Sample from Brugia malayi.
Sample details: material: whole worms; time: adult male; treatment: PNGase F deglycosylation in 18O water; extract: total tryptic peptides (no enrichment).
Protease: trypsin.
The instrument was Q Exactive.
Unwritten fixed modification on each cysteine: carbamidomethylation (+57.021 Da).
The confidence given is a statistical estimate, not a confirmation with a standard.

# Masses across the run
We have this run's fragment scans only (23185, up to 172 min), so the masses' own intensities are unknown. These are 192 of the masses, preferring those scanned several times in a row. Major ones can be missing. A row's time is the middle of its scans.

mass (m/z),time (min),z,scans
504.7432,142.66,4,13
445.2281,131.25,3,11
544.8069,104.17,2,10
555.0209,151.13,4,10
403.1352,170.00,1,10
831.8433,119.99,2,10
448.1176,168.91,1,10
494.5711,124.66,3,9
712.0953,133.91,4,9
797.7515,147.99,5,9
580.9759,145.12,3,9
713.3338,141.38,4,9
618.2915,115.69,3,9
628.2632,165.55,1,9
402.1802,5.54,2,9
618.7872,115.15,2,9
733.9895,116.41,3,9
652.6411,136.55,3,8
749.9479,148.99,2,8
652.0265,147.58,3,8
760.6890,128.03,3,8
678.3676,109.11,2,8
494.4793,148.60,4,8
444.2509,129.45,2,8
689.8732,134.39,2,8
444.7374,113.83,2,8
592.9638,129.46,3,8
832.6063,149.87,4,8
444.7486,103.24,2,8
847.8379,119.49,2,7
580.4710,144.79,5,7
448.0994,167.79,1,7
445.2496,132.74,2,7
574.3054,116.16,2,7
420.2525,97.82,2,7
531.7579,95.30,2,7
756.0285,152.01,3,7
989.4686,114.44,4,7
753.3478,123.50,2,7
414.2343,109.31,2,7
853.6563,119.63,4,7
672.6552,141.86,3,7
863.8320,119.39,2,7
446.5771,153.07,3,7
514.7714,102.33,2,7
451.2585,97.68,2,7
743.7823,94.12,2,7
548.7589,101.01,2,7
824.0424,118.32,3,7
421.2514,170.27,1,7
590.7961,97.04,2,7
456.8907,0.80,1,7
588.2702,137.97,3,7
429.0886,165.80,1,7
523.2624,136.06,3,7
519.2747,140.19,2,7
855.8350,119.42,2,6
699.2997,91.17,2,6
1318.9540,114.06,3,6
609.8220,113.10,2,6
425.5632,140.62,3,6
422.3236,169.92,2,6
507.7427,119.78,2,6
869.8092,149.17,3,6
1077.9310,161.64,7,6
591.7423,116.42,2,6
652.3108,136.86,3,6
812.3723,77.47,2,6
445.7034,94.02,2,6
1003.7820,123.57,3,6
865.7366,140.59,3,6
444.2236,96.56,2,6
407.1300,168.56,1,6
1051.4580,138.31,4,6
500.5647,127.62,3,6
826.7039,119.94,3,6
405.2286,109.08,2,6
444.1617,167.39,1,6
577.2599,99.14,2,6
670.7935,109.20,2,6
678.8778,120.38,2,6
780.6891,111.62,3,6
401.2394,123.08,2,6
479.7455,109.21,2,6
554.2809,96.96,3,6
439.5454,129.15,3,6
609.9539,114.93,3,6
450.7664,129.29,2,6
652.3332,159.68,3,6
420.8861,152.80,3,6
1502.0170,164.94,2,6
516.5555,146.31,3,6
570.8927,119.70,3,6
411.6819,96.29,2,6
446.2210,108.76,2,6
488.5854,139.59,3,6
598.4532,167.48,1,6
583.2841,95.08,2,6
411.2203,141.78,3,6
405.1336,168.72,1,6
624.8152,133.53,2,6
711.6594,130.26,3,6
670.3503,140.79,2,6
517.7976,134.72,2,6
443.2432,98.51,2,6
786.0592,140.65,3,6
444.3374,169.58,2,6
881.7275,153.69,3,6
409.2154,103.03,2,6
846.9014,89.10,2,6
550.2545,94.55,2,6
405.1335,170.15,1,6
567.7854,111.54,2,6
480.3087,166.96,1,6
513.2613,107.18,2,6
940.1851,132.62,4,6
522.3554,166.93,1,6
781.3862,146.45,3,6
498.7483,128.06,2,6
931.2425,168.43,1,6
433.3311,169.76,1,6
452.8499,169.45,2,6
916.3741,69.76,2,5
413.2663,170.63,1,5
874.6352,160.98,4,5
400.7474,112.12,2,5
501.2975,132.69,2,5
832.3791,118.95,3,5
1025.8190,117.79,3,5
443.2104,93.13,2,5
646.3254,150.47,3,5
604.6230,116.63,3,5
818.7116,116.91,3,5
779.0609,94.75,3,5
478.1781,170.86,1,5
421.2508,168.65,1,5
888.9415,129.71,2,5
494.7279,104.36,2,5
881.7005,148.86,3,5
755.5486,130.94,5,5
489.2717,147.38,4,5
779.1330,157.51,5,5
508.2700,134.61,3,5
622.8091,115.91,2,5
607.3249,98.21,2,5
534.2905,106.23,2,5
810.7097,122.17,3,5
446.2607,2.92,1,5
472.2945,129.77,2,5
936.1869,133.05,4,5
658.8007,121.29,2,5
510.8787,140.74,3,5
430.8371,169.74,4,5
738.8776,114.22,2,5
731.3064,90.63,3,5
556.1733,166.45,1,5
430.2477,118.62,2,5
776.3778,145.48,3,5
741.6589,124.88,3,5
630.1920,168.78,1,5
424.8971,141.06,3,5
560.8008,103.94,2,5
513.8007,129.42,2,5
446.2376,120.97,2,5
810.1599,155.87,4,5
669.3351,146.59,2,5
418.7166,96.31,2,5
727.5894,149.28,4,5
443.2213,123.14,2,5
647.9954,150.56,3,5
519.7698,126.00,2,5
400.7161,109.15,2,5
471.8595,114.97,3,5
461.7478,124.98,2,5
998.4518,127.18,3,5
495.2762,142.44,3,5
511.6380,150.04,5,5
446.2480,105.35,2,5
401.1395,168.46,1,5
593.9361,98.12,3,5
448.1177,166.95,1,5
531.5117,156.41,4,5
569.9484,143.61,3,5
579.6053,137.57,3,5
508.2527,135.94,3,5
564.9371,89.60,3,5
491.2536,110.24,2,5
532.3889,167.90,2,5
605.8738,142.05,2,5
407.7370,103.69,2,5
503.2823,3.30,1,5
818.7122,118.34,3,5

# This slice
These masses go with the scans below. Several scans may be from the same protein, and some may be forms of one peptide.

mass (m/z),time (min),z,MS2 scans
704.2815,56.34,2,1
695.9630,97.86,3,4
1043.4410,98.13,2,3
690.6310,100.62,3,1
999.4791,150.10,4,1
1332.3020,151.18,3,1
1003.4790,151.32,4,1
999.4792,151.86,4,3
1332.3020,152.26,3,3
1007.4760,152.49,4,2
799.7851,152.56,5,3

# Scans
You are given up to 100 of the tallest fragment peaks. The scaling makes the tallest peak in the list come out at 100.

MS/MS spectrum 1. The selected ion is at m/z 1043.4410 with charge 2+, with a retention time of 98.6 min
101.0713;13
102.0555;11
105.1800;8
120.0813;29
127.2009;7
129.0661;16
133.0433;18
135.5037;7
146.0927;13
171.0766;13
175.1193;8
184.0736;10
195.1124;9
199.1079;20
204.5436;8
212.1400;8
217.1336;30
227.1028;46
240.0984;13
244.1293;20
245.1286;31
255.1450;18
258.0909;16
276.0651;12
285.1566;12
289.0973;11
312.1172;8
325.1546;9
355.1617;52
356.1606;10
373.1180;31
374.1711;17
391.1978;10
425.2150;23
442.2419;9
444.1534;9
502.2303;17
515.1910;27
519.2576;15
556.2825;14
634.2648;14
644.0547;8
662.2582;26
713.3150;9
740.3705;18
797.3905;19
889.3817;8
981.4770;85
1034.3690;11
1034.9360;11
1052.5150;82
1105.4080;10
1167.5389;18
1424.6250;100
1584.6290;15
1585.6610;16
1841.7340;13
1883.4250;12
Sequence: FPEQCPCDAP(ox)AGPSGGP(ox)GPR
Probability: 70%
Alternatives: other [30%]
Annotation:
101.07: immonium Q
102.06: immonium E
120.08: immonium F
129.07: AG internal
133.04: immonium C(cam)
171.08: GP(ox) internal
175.12: y1
199.11: PE-28 internal
217.13: a2
227.10: PE internal
245.13: b2
255.15: y2-17
258.09: CP internal
276.07: CD internal
289.10: QC internal
355.16: PEQ internal
356.16: b3-18
373.12: PCD internal
374.17: b3
425.22: y4-17
442.24: y4
444.15: PCDA internal
502.23: b4
515.19: PEQC internal
556.28: y6
634.26: a5
662.26: b5
740.37: y8
797.39: y9
981.48: y11
1034.37: b8
1034.94: parent-17^2+
1052.52: y12
1105.41: b9
1167.54: y13
1424.63: y15

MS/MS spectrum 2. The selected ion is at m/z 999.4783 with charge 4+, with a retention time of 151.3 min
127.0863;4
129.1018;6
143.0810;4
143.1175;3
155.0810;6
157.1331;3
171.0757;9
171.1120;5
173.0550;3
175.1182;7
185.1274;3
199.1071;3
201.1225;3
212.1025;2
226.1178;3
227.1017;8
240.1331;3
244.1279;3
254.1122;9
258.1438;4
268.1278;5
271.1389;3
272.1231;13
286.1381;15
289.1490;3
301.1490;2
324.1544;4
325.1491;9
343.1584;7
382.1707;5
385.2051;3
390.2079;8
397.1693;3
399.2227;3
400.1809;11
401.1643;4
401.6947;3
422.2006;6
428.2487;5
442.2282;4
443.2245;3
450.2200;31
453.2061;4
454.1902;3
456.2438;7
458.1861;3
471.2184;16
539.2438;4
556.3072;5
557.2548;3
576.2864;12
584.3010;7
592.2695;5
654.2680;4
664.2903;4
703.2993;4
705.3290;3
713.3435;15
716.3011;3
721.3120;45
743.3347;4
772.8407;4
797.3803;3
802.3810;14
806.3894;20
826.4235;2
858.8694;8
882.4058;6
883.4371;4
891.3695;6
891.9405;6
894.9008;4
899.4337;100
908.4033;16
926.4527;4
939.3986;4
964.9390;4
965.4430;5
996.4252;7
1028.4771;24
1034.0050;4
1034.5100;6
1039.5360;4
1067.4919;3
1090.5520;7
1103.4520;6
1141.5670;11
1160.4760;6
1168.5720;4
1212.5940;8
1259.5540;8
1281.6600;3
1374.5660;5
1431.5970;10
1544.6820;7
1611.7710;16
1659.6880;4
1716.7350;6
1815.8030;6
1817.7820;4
Sequence: GPP(ox)GPP(ox)GEP(ox)GPDGVDGIDGVIGDIGLP(ox)GTQAIEPPEWSQR
Probability: 70%
Alternatives: GP(ox)PGPP(ox)GEP(ox)GPDGVDGIDGVIGDIGLP(ox)GTQAIEPPEWSQR [5%]; other [25%]
Annotation (first sequence):
127.09: a2
143.08: P(ox)G-28 internal
143.12: GI-28 internal
155.08: b2
157.13: AI-28 internal
171.08: P(ox)G internal
171.11: GI internal
173.06: DG internal
175.12: y1
185.13: AI internal
199.11: EP-28 internal
227.10: EP internal
240.13: a3
268.13: b3
272.12: DGV internal
286.14: DGI internal
301.15: TQA internal
324.15: EPP internal
325.15: b4
343.16: GIDG internal
385.21: VDGI internal
390.21: y3
397.17: PP(ox)GE internal
399.22: IGDI internal
400.18: P(ox)GTQ internal
401.16: DGID internal
401.69: y6^2+
422.20: b5
442.23: QAIE internal
450.22: y7^2+
471.22: P(ox)GTQA internal
539.24: P(ox)GPDGV internal
576.29: y4
584.30: P(ox)GTQAI internal
592.27: b7
703.30: b8-18
705.33: y5
721.31: b8
797.38: y14-18^2+
802.38: y6
806.39: y14^2+
882.41: y7-17
899.43: y7
1028.48: y8
1034.01: y19^2+
1034.51: y19^2+ 13C
1090.55: y20^2+
1103.45: b12
1141.57: y9
1160.48: b13
1212.59: y10
1259.55: b14
1374.57: b15
1431.60: b16
1544.68: b17
1611.77: y14
1716.74: b19
1815.80: b20

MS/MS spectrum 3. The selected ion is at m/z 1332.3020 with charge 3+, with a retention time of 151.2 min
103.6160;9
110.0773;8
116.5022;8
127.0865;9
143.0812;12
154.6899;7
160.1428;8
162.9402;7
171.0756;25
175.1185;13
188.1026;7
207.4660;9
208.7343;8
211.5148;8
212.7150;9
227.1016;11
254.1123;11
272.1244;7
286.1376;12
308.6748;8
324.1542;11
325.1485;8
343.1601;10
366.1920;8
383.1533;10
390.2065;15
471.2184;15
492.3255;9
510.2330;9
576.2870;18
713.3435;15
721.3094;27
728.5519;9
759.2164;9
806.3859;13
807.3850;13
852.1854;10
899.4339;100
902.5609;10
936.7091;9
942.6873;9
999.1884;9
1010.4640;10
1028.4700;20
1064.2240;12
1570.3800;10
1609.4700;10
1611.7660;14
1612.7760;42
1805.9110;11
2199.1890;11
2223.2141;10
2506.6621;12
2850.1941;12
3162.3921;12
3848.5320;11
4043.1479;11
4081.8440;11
Sequence: GPP(ox)GPP(ox)GEP(ox)GPDGVDGIDGVIGDIGLP(ox)GTQAIEPPEWSQR
Probability: 25%
Alternatives: GP(ox)PGPP(ox)GEP(ox)GPDGVDGIDGVIGDIGLP(ox)GTQAIEPPEWSQR [10%]; other [65%]
Annotation (first sequence):
127.09: a2
175.12: y1
272.12: DGV internal
286.14: DGI internal
324.15: EPP internal
325.15: b4
343.16: GIDG internal
383.15: P(ox)GPD internal
390.21: y3
471.22: P(ox)GTQA internal
510.23: PPEW internal
576.29: y4
721.31: b8
806.39: y14^2+
899.43: y7
1010.46: y8-18
1028.47: y8
1611.77: y14

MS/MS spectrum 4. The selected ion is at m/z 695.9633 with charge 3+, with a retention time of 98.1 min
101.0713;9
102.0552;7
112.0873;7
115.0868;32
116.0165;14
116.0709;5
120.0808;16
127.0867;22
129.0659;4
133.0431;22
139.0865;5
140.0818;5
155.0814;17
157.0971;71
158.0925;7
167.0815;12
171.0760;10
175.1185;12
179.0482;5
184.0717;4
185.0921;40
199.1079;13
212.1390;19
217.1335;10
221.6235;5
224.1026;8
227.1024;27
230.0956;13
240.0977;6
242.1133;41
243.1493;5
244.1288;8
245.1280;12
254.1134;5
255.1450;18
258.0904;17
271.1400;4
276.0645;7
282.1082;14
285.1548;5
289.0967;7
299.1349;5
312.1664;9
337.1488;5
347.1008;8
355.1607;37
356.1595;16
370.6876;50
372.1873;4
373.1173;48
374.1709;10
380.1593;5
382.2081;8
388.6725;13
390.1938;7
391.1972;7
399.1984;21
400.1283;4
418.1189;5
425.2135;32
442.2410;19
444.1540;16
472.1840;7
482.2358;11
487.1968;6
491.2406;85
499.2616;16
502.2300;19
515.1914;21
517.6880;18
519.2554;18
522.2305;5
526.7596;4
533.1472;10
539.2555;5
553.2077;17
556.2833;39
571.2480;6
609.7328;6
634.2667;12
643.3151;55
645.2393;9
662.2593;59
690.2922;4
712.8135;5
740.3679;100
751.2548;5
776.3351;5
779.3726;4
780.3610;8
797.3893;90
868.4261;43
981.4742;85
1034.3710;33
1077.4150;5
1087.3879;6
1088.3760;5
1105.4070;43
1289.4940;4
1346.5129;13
Sequence: FPEQCPCDAP(ox)AGPSGGP(ox)GPR
Probability: 70%
Alternatives: other [30%]
Annotation:
101.07: immonium Q
102.06: immonium E
112.09: immonium R-17
120.08: immonium F
127.09: GP-28 internal
129.07: AG internal
133.04: immonium C(cam)
155.08: GP internal
157.10: AP(ox)-28 internal
158.09: y1-17
171.08: GP(ox) internal
175.12: y1
185.09: AP(ox) internal
199.11: PE-28 internal
217.13: a2
221.62: y4^2+
227.10: PE internal
230.10: CP-28 internal
242.11: P(ox)AG internal
245.13: b2
255.15: y2-17
258.09: CP internal
276.06: CD internal
289.10: QC internal
299.13: GPSG internal
312.17: y3-17
337.15: PEQ-18 internal
347.10: CDA internal
355.16: PEQ internal
356.16: b3-18
370.69: y8^2+
373.12: PCD internal
374.17: b3
390.19: y9-18^2+
399.20: y9^2+
418.12: CPC internal
425.21: y4-17
442.24: y4
444.15: PCDA internal
482.24: y5-17
491.24: y11^2+
499.26: y5
502.23: b4
515.19: PEQC internal
526.76: y12^2+
533.15: CPCD internal
539.26: y6-17
556.28: y6
634.27: a5
643.32: y7
645.24: b5-17
662.26: b5
690.29: parent-17^3+
712.81: y15^2+
740.37: y8
779.37: y9-18
780.36: y9-17
797.39: y9
868.43: y10
981.47: y11
1034.37: b8
1077.42: a9
1087.39: b9-18
1088.38: b9-17
1105.41: b9
1289.49: b11
1346.51: b12

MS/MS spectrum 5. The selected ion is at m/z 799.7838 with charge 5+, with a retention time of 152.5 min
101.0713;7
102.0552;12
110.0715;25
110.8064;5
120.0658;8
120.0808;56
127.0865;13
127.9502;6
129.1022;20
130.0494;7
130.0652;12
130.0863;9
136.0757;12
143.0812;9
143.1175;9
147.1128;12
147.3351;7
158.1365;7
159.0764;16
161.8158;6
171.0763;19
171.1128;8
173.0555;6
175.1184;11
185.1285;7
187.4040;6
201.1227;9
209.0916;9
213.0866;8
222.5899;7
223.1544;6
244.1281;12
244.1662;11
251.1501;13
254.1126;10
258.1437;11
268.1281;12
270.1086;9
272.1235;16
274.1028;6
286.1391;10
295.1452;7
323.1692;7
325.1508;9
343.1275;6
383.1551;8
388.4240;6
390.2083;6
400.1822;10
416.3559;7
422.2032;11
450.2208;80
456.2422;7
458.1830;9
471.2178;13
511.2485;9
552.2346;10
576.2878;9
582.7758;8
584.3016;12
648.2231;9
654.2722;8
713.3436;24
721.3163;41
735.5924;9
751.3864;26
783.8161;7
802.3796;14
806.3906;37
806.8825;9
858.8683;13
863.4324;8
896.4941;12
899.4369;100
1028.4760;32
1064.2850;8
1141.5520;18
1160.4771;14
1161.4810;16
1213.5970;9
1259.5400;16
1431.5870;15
Sequence: GPP(ox)GPP(ox)GEP(ox)GPDGVDGIDGVIGDIGLP(ox)GTQAIEPPEWSQR
Probability: 25%
Alternatives: GP(ox)PGPP(ox)GEP(ox)GPDGVDGIDGVIGDIGLP(ox)GTQAIEPPEWSQR [10%]; other [65%]
Annotation (first sequence):
101.07: immonium Q
102.06: immonium E
127.09: a2
175.12: y1
268.13: b3
270.11: GPD internal
272.12: DGV internal
286.14: DGI internal
325.15: b4
383.16: P(ox)GPD internal
390.21: y3
400.18: P(ox)GTQ internal
422.20: b5
450.22: y7^2+
471.22: P(ox)GTQA internal
576.29: y4
584.30: P(ox)GTQAI internal
721.32: b8
802.38: y6
806.39: y14^2+
899.44: y7
1028.48: y8
1141.55: y9
1160.48: b13
1161.48: b13 13C
1259.54: b14
1431.59: b16

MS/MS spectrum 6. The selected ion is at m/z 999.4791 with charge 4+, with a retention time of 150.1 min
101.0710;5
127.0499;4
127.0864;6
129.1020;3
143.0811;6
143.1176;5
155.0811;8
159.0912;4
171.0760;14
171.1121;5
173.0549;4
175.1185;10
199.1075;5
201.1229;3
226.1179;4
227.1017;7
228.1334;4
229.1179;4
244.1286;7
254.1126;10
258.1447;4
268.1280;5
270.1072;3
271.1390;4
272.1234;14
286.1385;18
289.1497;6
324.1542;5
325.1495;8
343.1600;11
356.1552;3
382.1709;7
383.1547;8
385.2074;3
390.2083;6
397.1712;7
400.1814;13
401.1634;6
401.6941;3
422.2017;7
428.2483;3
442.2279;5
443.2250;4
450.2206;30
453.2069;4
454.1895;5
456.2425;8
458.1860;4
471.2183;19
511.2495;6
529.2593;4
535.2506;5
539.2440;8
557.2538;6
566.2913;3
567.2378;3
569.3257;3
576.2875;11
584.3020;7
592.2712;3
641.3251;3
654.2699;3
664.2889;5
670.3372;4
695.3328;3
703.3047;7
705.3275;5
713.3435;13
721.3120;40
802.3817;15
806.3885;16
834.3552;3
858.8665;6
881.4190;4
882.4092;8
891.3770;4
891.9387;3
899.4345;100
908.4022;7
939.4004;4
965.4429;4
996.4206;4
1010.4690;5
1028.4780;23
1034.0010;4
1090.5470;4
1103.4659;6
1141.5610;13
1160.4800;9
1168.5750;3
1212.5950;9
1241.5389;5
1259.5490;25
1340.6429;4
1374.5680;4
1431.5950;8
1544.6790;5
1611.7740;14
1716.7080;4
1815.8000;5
Sequence: GPP(ox)GPP(ox)GEP(ox)GPDGVDGIDGVIGDIGLP(ox)GTQAIEPPEWSQR
Probability: 65%
Alternatives: GP(ox)PGPP(ox)GEP(ox)GPDGVDGIDGVIGDIGLP(ox)GTQAIEPPEWSQR [5%]; other [30%]
Annotation (first sequence):
101.07: immonium Q
127.09: a2
143.08: P(ox)G-28 internal
143.12: GI-28 internal
155.08: b2
159.09: immonium W
171.08: P(ox)G internal
171.11: GI internal
173.05: DG internal
175.12: y1
199.11: EP-28 internal
201.12: ID-28 internal
227.10: EP internal
229.12: ID internal
268.13: b3
270.11: GPD internal
272.12: DGV internal
286.14: DGI internal
324.15: EPP internal
325.15: b4
343.16: GIDG internal
383.15: P(ox)GPD internal
385.21: VDGI internal
390.21: y3
397.17: PP(ox)GE internal
400.18: P(ox)GTQ internal
401.16: DGID internal
401.69: y6^2+
422.20: b5
442.23: QAIE internal
450.22: y7^2+
471.22: P(ox)GTQA internal
535.25: b6
539.24: P(ox)GPDGV internal
567.24: P(ox)GPP(ox)GE internal
576.29: y4
584.30: P(ox)GTQAI internal
592.27: b7
703.30: b8-18
705.33: y5
721.31: b8
802.38: y6
806.39: y14^2+
834.36: b9
881.42: y7-18
882.41: y7-17
891.38: b10
899.43: y7
1010.47: y8-18
1028.48: y8
1034.00: y19^2+
1090.55: y20^2+
1103.47: b12
1141.56: y9
1160.48: b13
1212.60: y10
1241.54: b14-18
1259.55: b14
1340.64: y11
1374.57: b15
1431.60: b16
1544.68: b17
1611.77: y14
1815.80: b20

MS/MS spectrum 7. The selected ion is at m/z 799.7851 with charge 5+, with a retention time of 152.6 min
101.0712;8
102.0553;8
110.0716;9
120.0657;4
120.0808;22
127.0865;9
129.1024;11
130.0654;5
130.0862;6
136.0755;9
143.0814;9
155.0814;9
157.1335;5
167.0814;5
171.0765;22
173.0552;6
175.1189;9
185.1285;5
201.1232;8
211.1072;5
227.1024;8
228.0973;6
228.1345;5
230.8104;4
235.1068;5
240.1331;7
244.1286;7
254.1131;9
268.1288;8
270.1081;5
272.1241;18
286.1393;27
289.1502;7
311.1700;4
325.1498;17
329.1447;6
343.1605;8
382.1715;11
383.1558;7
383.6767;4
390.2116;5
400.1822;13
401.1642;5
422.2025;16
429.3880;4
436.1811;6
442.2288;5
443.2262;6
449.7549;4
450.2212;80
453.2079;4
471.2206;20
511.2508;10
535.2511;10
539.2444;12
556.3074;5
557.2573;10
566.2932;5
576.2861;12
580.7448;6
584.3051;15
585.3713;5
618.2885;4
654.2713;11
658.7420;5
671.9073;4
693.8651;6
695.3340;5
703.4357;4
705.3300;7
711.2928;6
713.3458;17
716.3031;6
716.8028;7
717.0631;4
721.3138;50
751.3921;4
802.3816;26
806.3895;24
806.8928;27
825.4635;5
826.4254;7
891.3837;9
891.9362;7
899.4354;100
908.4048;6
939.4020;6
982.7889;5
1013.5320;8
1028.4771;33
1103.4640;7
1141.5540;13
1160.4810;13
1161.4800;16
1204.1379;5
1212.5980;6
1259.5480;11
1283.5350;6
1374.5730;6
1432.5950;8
Sequence: GPP(ox)GPP(ox)GEP(ox)GPDGVDGIDGVIGDIGLP(ox)GTQAIEPPEWSQR
Probability: 65%
Alternatives: GP(ox)PGPP(ox)GEP(ox)GPDGVDGIDGVIGDIGLP(ox)GTQAIEPPEWSQR [10%]; other [25%]
Annotation (first sequence):
101.07: immonium Q
102.06: immonium E
127.09: a2
143.08: P(ox)G-28 internal
155.08: b2
157.13: AI-28 internal
171.08: P(ox)G internal
173.06: DG internal
175.12: y1
185.13: AI internal
211.11: PP(ox) internal
227.10: EP internal
240.13: a3
268.13: b3
270.11: GPD internal
272.12: DGV internal
286.14: DGI internal
325.15: b4
329.14: GVDG internal
343.16: GIDG internal
383.16: P(ox)GPD internal
390.21: y3
400.18: P(ox)GTQ internal
401.16: DGID internal
422.20: b5
442.23: QAIE internal
450.22: y7^2+
471.22: P(ox)GTQA internal
535.25: b6
539.24: P(ox)GPDGV internal
576.29: y4
584.31: P(ox)GTQAI internal
705.33: y5
721.31: b8
802.38: y6
806.39: y14^2+
806.89: y14^2+ 13C
891.38: b10
899.44: y7
1028.48: y8
1103.46: b12
1141.55: y9
1160.48: b13
1161.48: b13 13C
1212.60: y10
1259.55: b14
1374.57: b15

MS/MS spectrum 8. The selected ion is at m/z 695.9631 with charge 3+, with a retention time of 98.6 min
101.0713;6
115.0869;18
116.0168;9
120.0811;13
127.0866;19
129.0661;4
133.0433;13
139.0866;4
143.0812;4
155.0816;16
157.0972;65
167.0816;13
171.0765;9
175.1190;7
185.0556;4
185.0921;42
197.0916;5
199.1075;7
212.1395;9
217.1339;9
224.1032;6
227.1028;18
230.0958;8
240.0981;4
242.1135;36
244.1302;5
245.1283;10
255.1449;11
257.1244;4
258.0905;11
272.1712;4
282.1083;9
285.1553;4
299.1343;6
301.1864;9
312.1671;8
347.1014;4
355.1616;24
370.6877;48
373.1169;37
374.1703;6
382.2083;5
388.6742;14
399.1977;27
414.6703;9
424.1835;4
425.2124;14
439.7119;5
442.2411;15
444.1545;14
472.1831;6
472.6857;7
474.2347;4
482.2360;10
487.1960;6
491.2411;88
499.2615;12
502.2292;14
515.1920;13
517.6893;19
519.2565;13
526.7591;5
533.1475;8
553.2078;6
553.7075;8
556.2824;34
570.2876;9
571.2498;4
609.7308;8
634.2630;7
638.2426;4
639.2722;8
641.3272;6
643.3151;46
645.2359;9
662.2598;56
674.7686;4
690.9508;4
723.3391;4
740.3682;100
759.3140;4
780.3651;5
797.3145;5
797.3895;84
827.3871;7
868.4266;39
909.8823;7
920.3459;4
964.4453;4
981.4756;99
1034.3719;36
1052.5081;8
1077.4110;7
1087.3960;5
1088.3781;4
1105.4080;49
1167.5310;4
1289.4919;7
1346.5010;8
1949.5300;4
Sequence: FPEQCPCDAP(ox)AGPSGGP(ox)GPR
Probability: 70%
Alternatives: other [30%]
Annotation:
101.07: immonium Q
120.08: immonium F
127.09: GP-28 internal
129.07: AG internal
133.04: immonium C(cam)
143.08: GP(ox)-28 internal
155.08: GP internal
157.10: AP(ox)-28 internal
171.08: GP(ox) internal
175.12: y1
185.09: AP(ox) internal
199.11: PE-28 internal
217.13: a2
227.10: PE internal
230.10: CP-28 internal
242.11: P(ox)AG internal
245.13: b2
255.14: y2-17
258.09: CP internal
272.17: y2
299.13: GPSG internal
312.17: y3-17
347.10: CDA internal
355.16: PEQ internal
370.69: y8^2+
373.12: PCD internal
374.17: b3
399.20: y9^2+
425.21: y4-17
442.24: y4
444.15: PCDA internal
474.23: a4
482.24: y5-17
491.24: y11^2+
499.26: y5
502.23: b4
515.19: PEQC internal
526.76: y12^2+
533.15: CPCD internal
556.28: y6
634.26: a5
643.32: y7
645.24: b5-17
662.26: b5
723.34: y8-17
740.37: y8
759.31: b6
780.37: y9-17
797.39: y9
868.43: y10
964.45: y11-17
981.48: y11
1034.37: b8
1052.51: y12
1077.41: a9
1087.40: b9-18
1088.38: b9-17
1105.41: b9
1167.53: y13
1289.49: b11
1346.50: b12

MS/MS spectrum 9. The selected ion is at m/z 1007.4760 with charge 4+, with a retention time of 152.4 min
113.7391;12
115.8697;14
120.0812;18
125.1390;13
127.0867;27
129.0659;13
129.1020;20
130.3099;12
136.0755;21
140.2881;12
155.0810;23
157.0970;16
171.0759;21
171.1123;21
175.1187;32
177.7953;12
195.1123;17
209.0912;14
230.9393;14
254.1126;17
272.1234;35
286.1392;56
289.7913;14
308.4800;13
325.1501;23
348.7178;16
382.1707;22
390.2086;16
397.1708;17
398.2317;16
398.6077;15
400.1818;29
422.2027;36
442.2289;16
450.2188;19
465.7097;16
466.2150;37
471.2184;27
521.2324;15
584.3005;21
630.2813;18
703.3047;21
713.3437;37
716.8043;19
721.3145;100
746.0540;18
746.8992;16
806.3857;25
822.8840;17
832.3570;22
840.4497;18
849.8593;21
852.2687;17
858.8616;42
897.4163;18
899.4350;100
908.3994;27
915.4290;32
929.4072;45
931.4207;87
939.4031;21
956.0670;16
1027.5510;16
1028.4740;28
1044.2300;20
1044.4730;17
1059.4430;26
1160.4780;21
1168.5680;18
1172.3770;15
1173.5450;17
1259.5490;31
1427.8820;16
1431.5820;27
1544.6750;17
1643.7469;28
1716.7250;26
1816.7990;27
Sequence: GPP(ox)GPP(ox)GEP(ox)GPDGVDGIDGVIGDIGLP(ox)GTQAIEP(ox)P(ox)EWSQR
Probability: 35%
Alternatives: other [65%]
Annotation:
127.09: a2
155.08: b2
175.12: y1
272.12: DGV internal
286.14: DGI internal
325.15: b4
390.21: y3
397.17: PP(ox)GE internal
400.18: P(ox)GTQ internal
422.20: b5
442.23: QAIE internal
466.22: y7^2+
471.22: P(ox)GTQA internal
584.30: P(ox)GTQAI internal
703.30: b8-18
721.31: b8
931.42: y7
1160.48: b13
1173.55: y9
1259.55: b14
1431.58: b16
1544.68: b17
1643.75: y14
1716.73: b19

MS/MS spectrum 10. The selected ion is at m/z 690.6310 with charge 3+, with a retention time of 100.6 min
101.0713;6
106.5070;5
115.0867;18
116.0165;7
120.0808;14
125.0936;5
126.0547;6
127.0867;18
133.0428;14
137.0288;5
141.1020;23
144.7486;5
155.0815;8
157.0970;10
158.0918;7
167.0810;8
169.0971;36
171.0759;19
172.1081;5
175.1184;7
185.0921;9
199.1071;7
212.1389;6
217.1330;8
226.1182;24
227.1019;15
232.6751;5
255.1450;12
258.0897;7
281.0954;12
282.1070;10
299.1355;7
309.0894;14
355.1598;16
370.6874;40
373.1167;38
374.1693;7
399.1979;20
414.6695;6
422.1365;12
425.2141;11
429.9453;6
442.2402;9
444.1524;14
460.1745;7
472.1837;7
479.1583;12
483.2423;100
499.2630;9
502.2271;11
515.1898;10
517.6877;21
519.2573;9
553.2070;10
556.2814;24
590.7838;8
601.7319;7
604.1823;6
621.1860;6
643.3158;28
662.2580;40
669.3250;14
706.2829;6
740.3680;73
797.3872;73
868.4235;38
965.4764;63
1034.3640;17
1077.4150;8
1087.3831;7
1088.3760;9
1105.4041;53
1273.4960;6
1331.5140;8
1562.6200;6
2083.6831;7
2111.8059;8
Sequence: FPEQCPCDAPAGPSGGP(ox)GPR
Probability: 70%
Alternatives: other [30%]
Annotation:
101.07: immonium Q
120.08: immonium F
127.09: GP-28 internal
133.04: immonium C(cam)
141.10: AP-28 internal
155.08: GP internal
157.10: PS-28 internal
158.09: y1-17
167.08: PS-18 internal
169.10: AP internal
171.08: GP(ox) internal
175.12: y1
185.09: PS internal
199.11: PE-28 internal
217.13: a2
226.12: PAG internal
227.10: PE internal
255.15: y2-17
258.09: CP internal
299.14: GPSG internal
355.16: PEQ internal
370.69: y8^2+
373.12: PCD internal
374.17: b3
399.20: y9^2+
425.21: y4-17
442.24: y4
444.15: PCDA internal
483.24: y11^2+
499.26: y5
502.23: b4
515.19: PEQC internal
556.28: y6
643.32: y7
662.26: b5
740.37: y8
797.39: y9
868.42: y10
965.48: y11
1034.36: b8
1077.42: a9
1088.38: b9-17
1105.40: b9
1273.50: b11

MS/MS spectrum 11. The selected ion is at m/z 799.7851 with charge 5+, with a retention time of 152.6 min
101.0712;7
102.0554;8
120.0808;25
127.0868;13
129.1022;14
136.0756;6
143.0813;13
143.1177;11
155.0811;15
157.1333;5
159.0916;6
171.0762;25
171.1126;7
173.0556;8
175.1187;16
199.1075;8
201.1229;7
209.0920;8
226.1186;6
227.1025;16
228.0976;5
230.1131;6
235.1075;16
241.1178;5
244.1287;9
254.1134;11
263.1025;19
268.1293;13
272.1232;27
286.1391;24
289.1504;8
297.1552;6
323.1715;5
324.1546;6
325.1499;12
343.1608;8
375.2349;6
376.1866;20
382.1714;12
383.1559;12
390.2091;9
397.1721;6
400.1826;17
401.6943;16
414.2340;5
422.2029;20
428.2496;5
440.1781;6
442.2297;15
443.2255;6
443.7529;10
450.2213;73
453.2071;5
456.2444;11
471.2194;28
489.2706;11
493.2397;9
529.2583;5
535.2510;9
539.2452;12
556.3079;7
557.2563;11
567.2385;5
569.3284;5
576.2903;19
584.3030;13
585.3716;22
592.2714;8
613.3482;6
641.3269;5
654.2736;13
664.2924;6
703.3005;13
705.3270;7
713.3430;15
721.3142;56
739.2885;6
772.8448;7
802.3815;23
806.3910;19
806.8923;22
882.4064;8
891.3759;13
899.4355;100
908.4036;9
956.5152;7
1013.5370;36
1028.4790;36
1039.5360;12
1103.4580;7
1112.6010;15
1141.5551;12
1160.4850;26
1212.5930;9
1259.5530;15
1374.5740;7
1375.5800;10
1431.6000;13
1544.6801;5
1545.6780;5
Sequence: GPP(ox)GPP(ox)GEP(ox)GPDGVDGIDGVIGDIGLP(ox)GTQAIEPPEWSQR
Probability: 70%
Alternatives: other [30%]
Annotation:
101.07: immonium Q
102.06: immonium E
127.09: a2
143.08: P(ox)G-28 internal
143.12: GI-28 internal
155.08: b2
159.09: immonium W
171.08: P(ox)G internal
171.11: GI internal
173.06: DG internal
175.12: y1
199.11: EP-28 internal
209.09: EP-18 internal
227.10: EP internal
230.11: TQ internal
268.13: b3
272.12: DGV internal
286.14: DGI internal
297.16: a4
324.15: EPP internal
325.15: b4
343.16: GIDG internal
383.16: P(ox)GPD internal
390.21: y3
397.17: PP(ox)GE internal
400.18: P(ox)GTQ internal
401.69: y6^2+
414.23: TQAI internal
422.20: b5
440.18: P(ox)GPDG internal
442.23: QAIE internal
450.22: y7^2+
471.22: P(ox)GTQA internal
535.25: b6
539.25: P(ox)GPDGV internal
567.24: P(ox)GPP(ox)GE internal
576.29: y4
584.30: P(ox)GTQAI internal
592.27: b7
703.30: b8-18
705.33: y5
721.31: b8
802.38: y6
806.39: y14^2+
806.89: y14^2+ 13C
882.41: y7-17
891.38: b10
899.44: y7
1028.48: y8
1103.46: b12
1141.56: y9
1160.49: b13
1212.59: y10
1259.55: b14
1374.57: b15
1375.58: b15 13C
1431.60: b16
1544.68: b17
1545.68: b17 13C

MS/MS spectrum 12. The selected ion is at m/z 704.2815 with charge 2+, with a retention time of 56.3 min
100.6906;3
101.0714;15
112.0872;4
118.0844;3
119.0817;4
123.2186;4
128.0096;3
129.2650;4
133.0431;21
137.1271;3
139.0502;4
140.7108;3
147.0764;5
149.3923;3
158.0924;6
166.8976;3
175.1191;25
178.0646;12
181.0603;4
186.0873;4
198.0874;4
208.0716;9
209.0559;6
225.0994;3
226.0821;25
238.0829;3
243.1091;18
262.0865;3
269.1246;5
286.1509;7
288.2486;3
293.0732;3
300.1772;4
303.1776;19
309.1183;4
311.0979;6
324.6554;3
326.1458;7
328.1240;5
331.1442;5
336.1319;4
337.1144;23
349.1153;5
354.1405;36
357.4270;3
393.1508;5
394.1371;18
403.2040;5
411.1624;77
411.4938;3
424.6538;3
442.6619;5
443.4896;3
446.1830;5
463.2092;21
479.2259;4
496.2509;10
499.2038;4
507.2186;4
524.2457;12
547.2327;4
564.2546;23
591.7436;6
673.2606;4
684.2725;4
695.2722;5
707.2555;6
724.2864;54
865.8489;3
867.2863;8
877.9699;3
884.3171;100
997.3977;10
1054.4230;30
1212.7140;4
Sequence: (pyro)-QNQGLCCTCQR
Probability: 99%
Annotation:
101.07: immonium Q
112.09: immonium R-17
133.04: immonium C(cam)
158.09: y1-17
175.12: y1
186.09: QG internal
198.09: a2
208.07: b2-18
209.06: b2-17
226.08: b2
243.11: NQ internal
262.09: CT internal
286.15: y2-17
303.18: y2
326.15: a3
331.14: GLC internal
336.13: b3-18
337.11: b3-17
354.14: b3
393.15: b4-18
394.14: b4-17
411.16: b4
442.66: y6^2+
446.18: y3-17
463.21: y3
496.25: a5
499.20: y7^2+
507.22: b5-17
524.25: b5
547.23: y4-17
564.25: y4
591.74: y9^2+
684.27: b6
695.27: parent-18^2+
707.26: y5-17
724.29: y5
867.29: y6-17
884.32: y6
997.40: y7
1054.42: y8

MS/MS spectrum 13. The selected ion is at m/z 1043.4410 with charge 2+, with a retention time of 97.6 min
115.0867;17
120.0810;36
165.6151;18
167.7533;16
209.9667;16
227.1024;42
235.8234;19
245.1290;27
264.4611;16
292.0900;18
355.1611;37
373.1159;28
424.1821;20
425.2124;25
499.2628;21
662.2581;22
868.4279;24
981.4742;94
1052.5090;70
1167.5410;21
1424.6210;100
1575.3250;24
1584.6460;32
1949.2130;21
Sequence: FPEQCPCDAP(ox)AGPSGGP(ox)GPR
Probability: 35%
Alternatives: other [65%]
Annotation:
120.08: immonium F
227.10: PE internal
245.13: b2
355.16: PEQ internal
373.12: PCD internal
425.21: y4-17
499.26: y5
662.26: b5
868.43: y10
981.47: y11
1052.51: y12
1167.54: y13
1424.62: y15
1584.65: y16

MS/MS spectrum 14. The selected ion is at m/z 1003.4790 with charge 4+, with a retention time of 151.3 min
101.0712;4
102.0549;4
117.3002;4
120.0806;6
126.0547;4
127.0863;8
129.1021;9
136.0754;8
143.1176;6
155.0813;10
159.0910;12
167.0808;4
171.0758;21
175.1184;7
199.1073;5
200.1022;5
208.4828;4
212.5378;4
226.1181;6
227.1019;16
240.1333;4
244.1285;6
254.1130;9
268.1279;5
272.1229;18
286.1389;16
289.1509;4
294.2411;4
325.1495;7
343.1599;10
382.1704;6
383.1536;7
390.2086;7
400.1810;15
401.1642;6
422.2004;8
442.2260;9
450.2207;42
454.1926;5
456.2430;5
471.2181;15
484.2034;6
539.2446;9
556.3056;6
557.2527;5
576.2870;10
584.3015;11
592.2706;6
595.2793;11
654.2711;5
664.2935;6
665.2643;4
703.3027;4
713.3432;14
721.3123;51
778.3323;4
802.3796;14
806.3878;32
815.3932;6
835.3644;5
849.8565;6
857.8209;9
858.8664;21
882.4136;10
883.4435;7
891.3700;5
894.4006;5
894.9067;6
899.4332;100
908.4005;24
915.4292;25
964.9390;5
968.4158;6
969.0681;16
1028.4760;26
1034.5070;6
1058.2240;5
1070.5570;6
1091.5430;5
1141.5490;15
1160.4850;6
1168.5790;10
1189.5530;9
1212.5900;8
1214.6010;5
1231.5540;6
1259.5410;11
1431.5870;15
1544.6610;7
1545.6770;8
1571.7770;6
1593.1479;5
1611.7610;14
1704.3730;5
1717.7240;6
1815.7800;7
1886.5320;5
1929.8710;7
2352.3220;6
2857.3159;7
Sequence: none found

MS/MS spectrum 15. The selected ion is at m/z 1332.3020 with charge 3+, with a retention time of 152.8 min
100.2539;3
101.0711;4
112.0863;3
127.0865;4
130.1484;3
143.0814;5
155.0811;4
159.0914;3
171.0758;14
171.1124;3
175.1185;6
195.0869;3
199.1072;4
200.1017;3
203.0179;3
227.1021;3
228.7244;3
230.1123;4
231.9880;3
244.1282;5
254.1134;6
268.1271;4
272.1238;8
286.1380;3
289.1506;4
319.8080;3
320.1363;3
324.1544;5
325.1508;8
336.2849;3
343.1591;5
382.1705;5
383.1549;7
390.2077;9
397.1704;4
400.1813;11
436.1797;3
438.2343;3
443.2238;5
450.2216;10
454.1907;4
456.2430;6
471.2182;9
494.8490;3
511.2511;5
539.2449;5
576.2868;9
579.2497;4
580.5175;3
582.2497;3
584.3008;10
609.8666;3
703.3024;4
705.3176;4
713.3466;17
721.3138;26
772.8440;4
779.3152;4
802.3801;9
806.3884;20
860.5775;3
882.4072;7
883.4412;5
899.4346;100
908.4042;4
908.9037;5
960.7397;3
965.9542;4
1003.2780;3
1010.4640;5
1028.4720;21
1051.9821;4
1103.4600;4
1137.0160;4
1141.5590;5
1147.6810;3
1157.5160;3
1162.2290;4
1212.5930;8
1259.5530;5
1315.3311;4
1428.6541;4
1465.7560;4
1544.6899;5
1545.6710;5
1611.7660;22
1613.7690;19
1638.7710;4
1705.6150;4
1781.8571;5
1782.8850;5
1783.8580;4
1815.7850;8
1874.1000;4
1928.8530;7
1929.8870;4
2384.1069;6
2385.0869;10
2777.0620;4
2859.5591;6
Sequence: GP(ox)PGPP(ox)GEP(ox)GPDGVDGIDGVIGDIGLP(ox)GTQAIEPPEWSQR
Probability: 40%
Alternatives: GPP(ox)GP(ox)PGEP(ox)GPDGVDGIDGVIGDIGLP(ox)GTQAIEPPEWSQR [30%]; other [30%]
Annotation (first sequence):
101.07: immonium Q
112.09: immonium R-17
127.09: PG-28 internal
143.08: a2
155.08: PG internal
159.09: immonium W
171.08: b2
171.11: GI internal
175.12: y1
199.11: EP-28 internal
200.10: QA internal
227.10: EP internal
230.11: TQ internal
268.13: b3
272.12: DGV internal
286.14: DGI internal
324.15: EPP internal
325.15: b4
343.16: GIDG internal
383.15: P(ox)GPD internal
390.21: y3
397.17: PP(ox)GE internal
400.18: P(ox)GTQ internal
450.22: y7^2+
471.22: P(ox)GTQA internal
539.24: P(ox)GPDGV internal
576.29: y4
584.30: P(ox)GTQAI internal
703.30: b8-18
705.32: y5
721.31: b8
802.38: y6
806.39: y14^2+
882.41: y7-17
899.43: y7
1010.46: y8-18
1028.47: y8
1103.46: b12
1141.56: y9
1212.59: y10
1259.55: b14
1544.69: b17
1611.77: y14
1781.86: y16
1815.79: b20
1928.85: b21
2384.11: b26

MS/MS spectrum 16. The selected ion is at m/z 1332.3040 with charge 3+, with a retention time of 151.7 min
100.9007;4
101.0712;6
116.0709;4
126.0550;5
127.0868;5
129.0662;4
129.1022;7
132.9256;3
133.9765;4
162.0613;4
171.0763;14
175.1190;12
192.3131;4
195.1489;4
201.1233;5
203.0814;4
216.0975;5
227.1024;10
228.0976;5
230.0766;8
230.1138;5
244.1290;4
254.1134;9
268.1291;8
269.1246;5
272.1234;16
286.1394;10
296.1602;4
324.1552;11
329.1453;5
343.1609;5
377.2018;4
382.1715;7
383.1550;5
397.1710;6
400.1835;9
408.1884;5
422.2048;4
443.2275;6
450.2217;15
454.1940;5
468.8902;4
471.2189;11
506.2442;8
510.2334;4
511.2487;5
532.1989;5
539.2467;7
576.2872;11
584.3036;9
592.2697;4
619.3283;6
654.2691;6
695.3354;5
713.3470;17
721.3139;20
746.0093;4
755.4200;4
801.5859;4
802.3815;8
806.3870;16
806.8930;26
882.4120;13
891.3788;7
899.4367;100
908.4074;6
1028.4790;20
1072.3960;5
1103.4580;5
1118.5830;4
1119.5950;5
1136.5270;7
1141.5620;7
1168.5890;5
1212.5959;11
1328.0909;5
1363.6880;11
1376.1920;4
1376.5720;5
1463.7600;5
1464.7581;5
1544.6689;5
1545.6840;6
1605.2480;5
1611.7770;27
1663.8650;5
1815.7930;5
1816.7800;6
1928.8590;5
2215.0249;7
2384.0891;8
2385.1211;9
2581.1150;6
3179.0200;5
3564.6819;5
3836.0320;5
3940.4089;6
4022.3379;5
Sequence: GPP(ox)GPP(ox)GEP(ox)GPDGVDGIDGVIGDIGLP(ox)GTQAIEPPEWSQR
Probability: 25%
Alternatives: GP(ox)PGPP(ox)GEP(ox)GPDGVDGIDGVIGDIGLP(ox)GTQAIEPPEWSQR [15%]; other [60%]
Annotation (first sequence):
101.07: immonium Q
127.09: a2
171.08: P(ox)G internal
175.12: y1
216.10: SQ internal
227.10: EP internal
230.11: TQ internal
268.13: b3
272.12: DGV internal
286.14: DGI internal
324.16: EPP internal
329.15: GVDG internal
343.16: GIDG internal
383.16: P(ox)GPD internal
397.17: PP(ox)GE internal
400.18: P(ox)GTQ internal
422.20: b5
450.22: y7^2+
471.22: P(ox)GTQA internal
510.23: PPEW internal
539.25: P(ox)GPDGV internal
576.29: y4
584.30: P(ox)GTQAI internal
592.27: b7
721.31: b8
802.38: y6
806.39: y14^2+
806.89: y14^2+ 13C
882.41: y7-17
891.38: b10
899.44: y7
1028.48: y8
1103.46: b12
1141.56: y9
1168.59: y22^2+
1212.60: y10
1544.67: b17
1545.68: b17 13C
1611.78: y14
1815.79: b20
1928.86: b21
2384.09: b26

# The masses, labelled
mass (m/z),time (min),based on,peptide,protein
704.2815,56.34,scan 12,(pyro)-QNQGLCCTCQR,bma-col-137
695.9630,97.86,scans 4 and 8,FPEQCPCDAP(ox)AGPSGGP(ox)GPR (uncertain),"bma-col-137, if the peptide is right"
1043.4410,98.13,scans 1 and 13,FPEQCPCDAP(ox)AGPSGGP(ox)GPR (uncertain),"bma-col-137, if the peptide is right"
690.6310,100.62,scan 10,FPEQCPCDAPAGPSGGP(ox)GPR (uncertain),"bma-col-137, if the peptide is right"
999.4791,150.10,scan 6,GPP(ox)GPP(ox)GEP(ox)GPDGVDGIDGVIGDIGLP(ox)GTQAIEPPEWSQR (uncertain),"bma-col-137, if the peptide is right"
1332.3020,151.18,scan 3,GPP(ox)GPP(ox)GEP(ox)GPDGVDGIDGVIGDIGLP(ox)GTQAIEPPEWSQR (only a guess),"bma-col-137, if the peptide is right"
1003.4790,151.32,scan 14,unassigned,-
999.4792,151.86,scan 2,GPP(ox)GPP(ox)GEP(ox)GPDGVDGIDGVIGDIGLP(ox)GTQAIEPPEWSQR (uncertain),"bma-col-137, if the peptide is right"
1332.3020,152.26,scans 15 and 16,GP(ox)PGPP(ox)GEP(ox)GPDGVDGIDGVIGDIGLP(ox)GTQAIEPPEWSQR (only a guess),"bma-col-137, if the peptide is right"
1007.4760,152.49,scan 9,GPP(ox)GPP(ox)GEP(ox)GPDGVDGIDGVIGDIGLP(ox)GTQAIEP(ox)P(ox)EWSQR (only a guess),"bma-col-137, if the peptide is right"
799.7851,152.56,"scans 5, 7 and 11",GPP(ox)GPP(ox)GEP(ox)GPDGVDGIDGVIGDIGLP(ox)GTQAIEPPEWSQR (uncertain),"bma-col-137, if the peptide is right"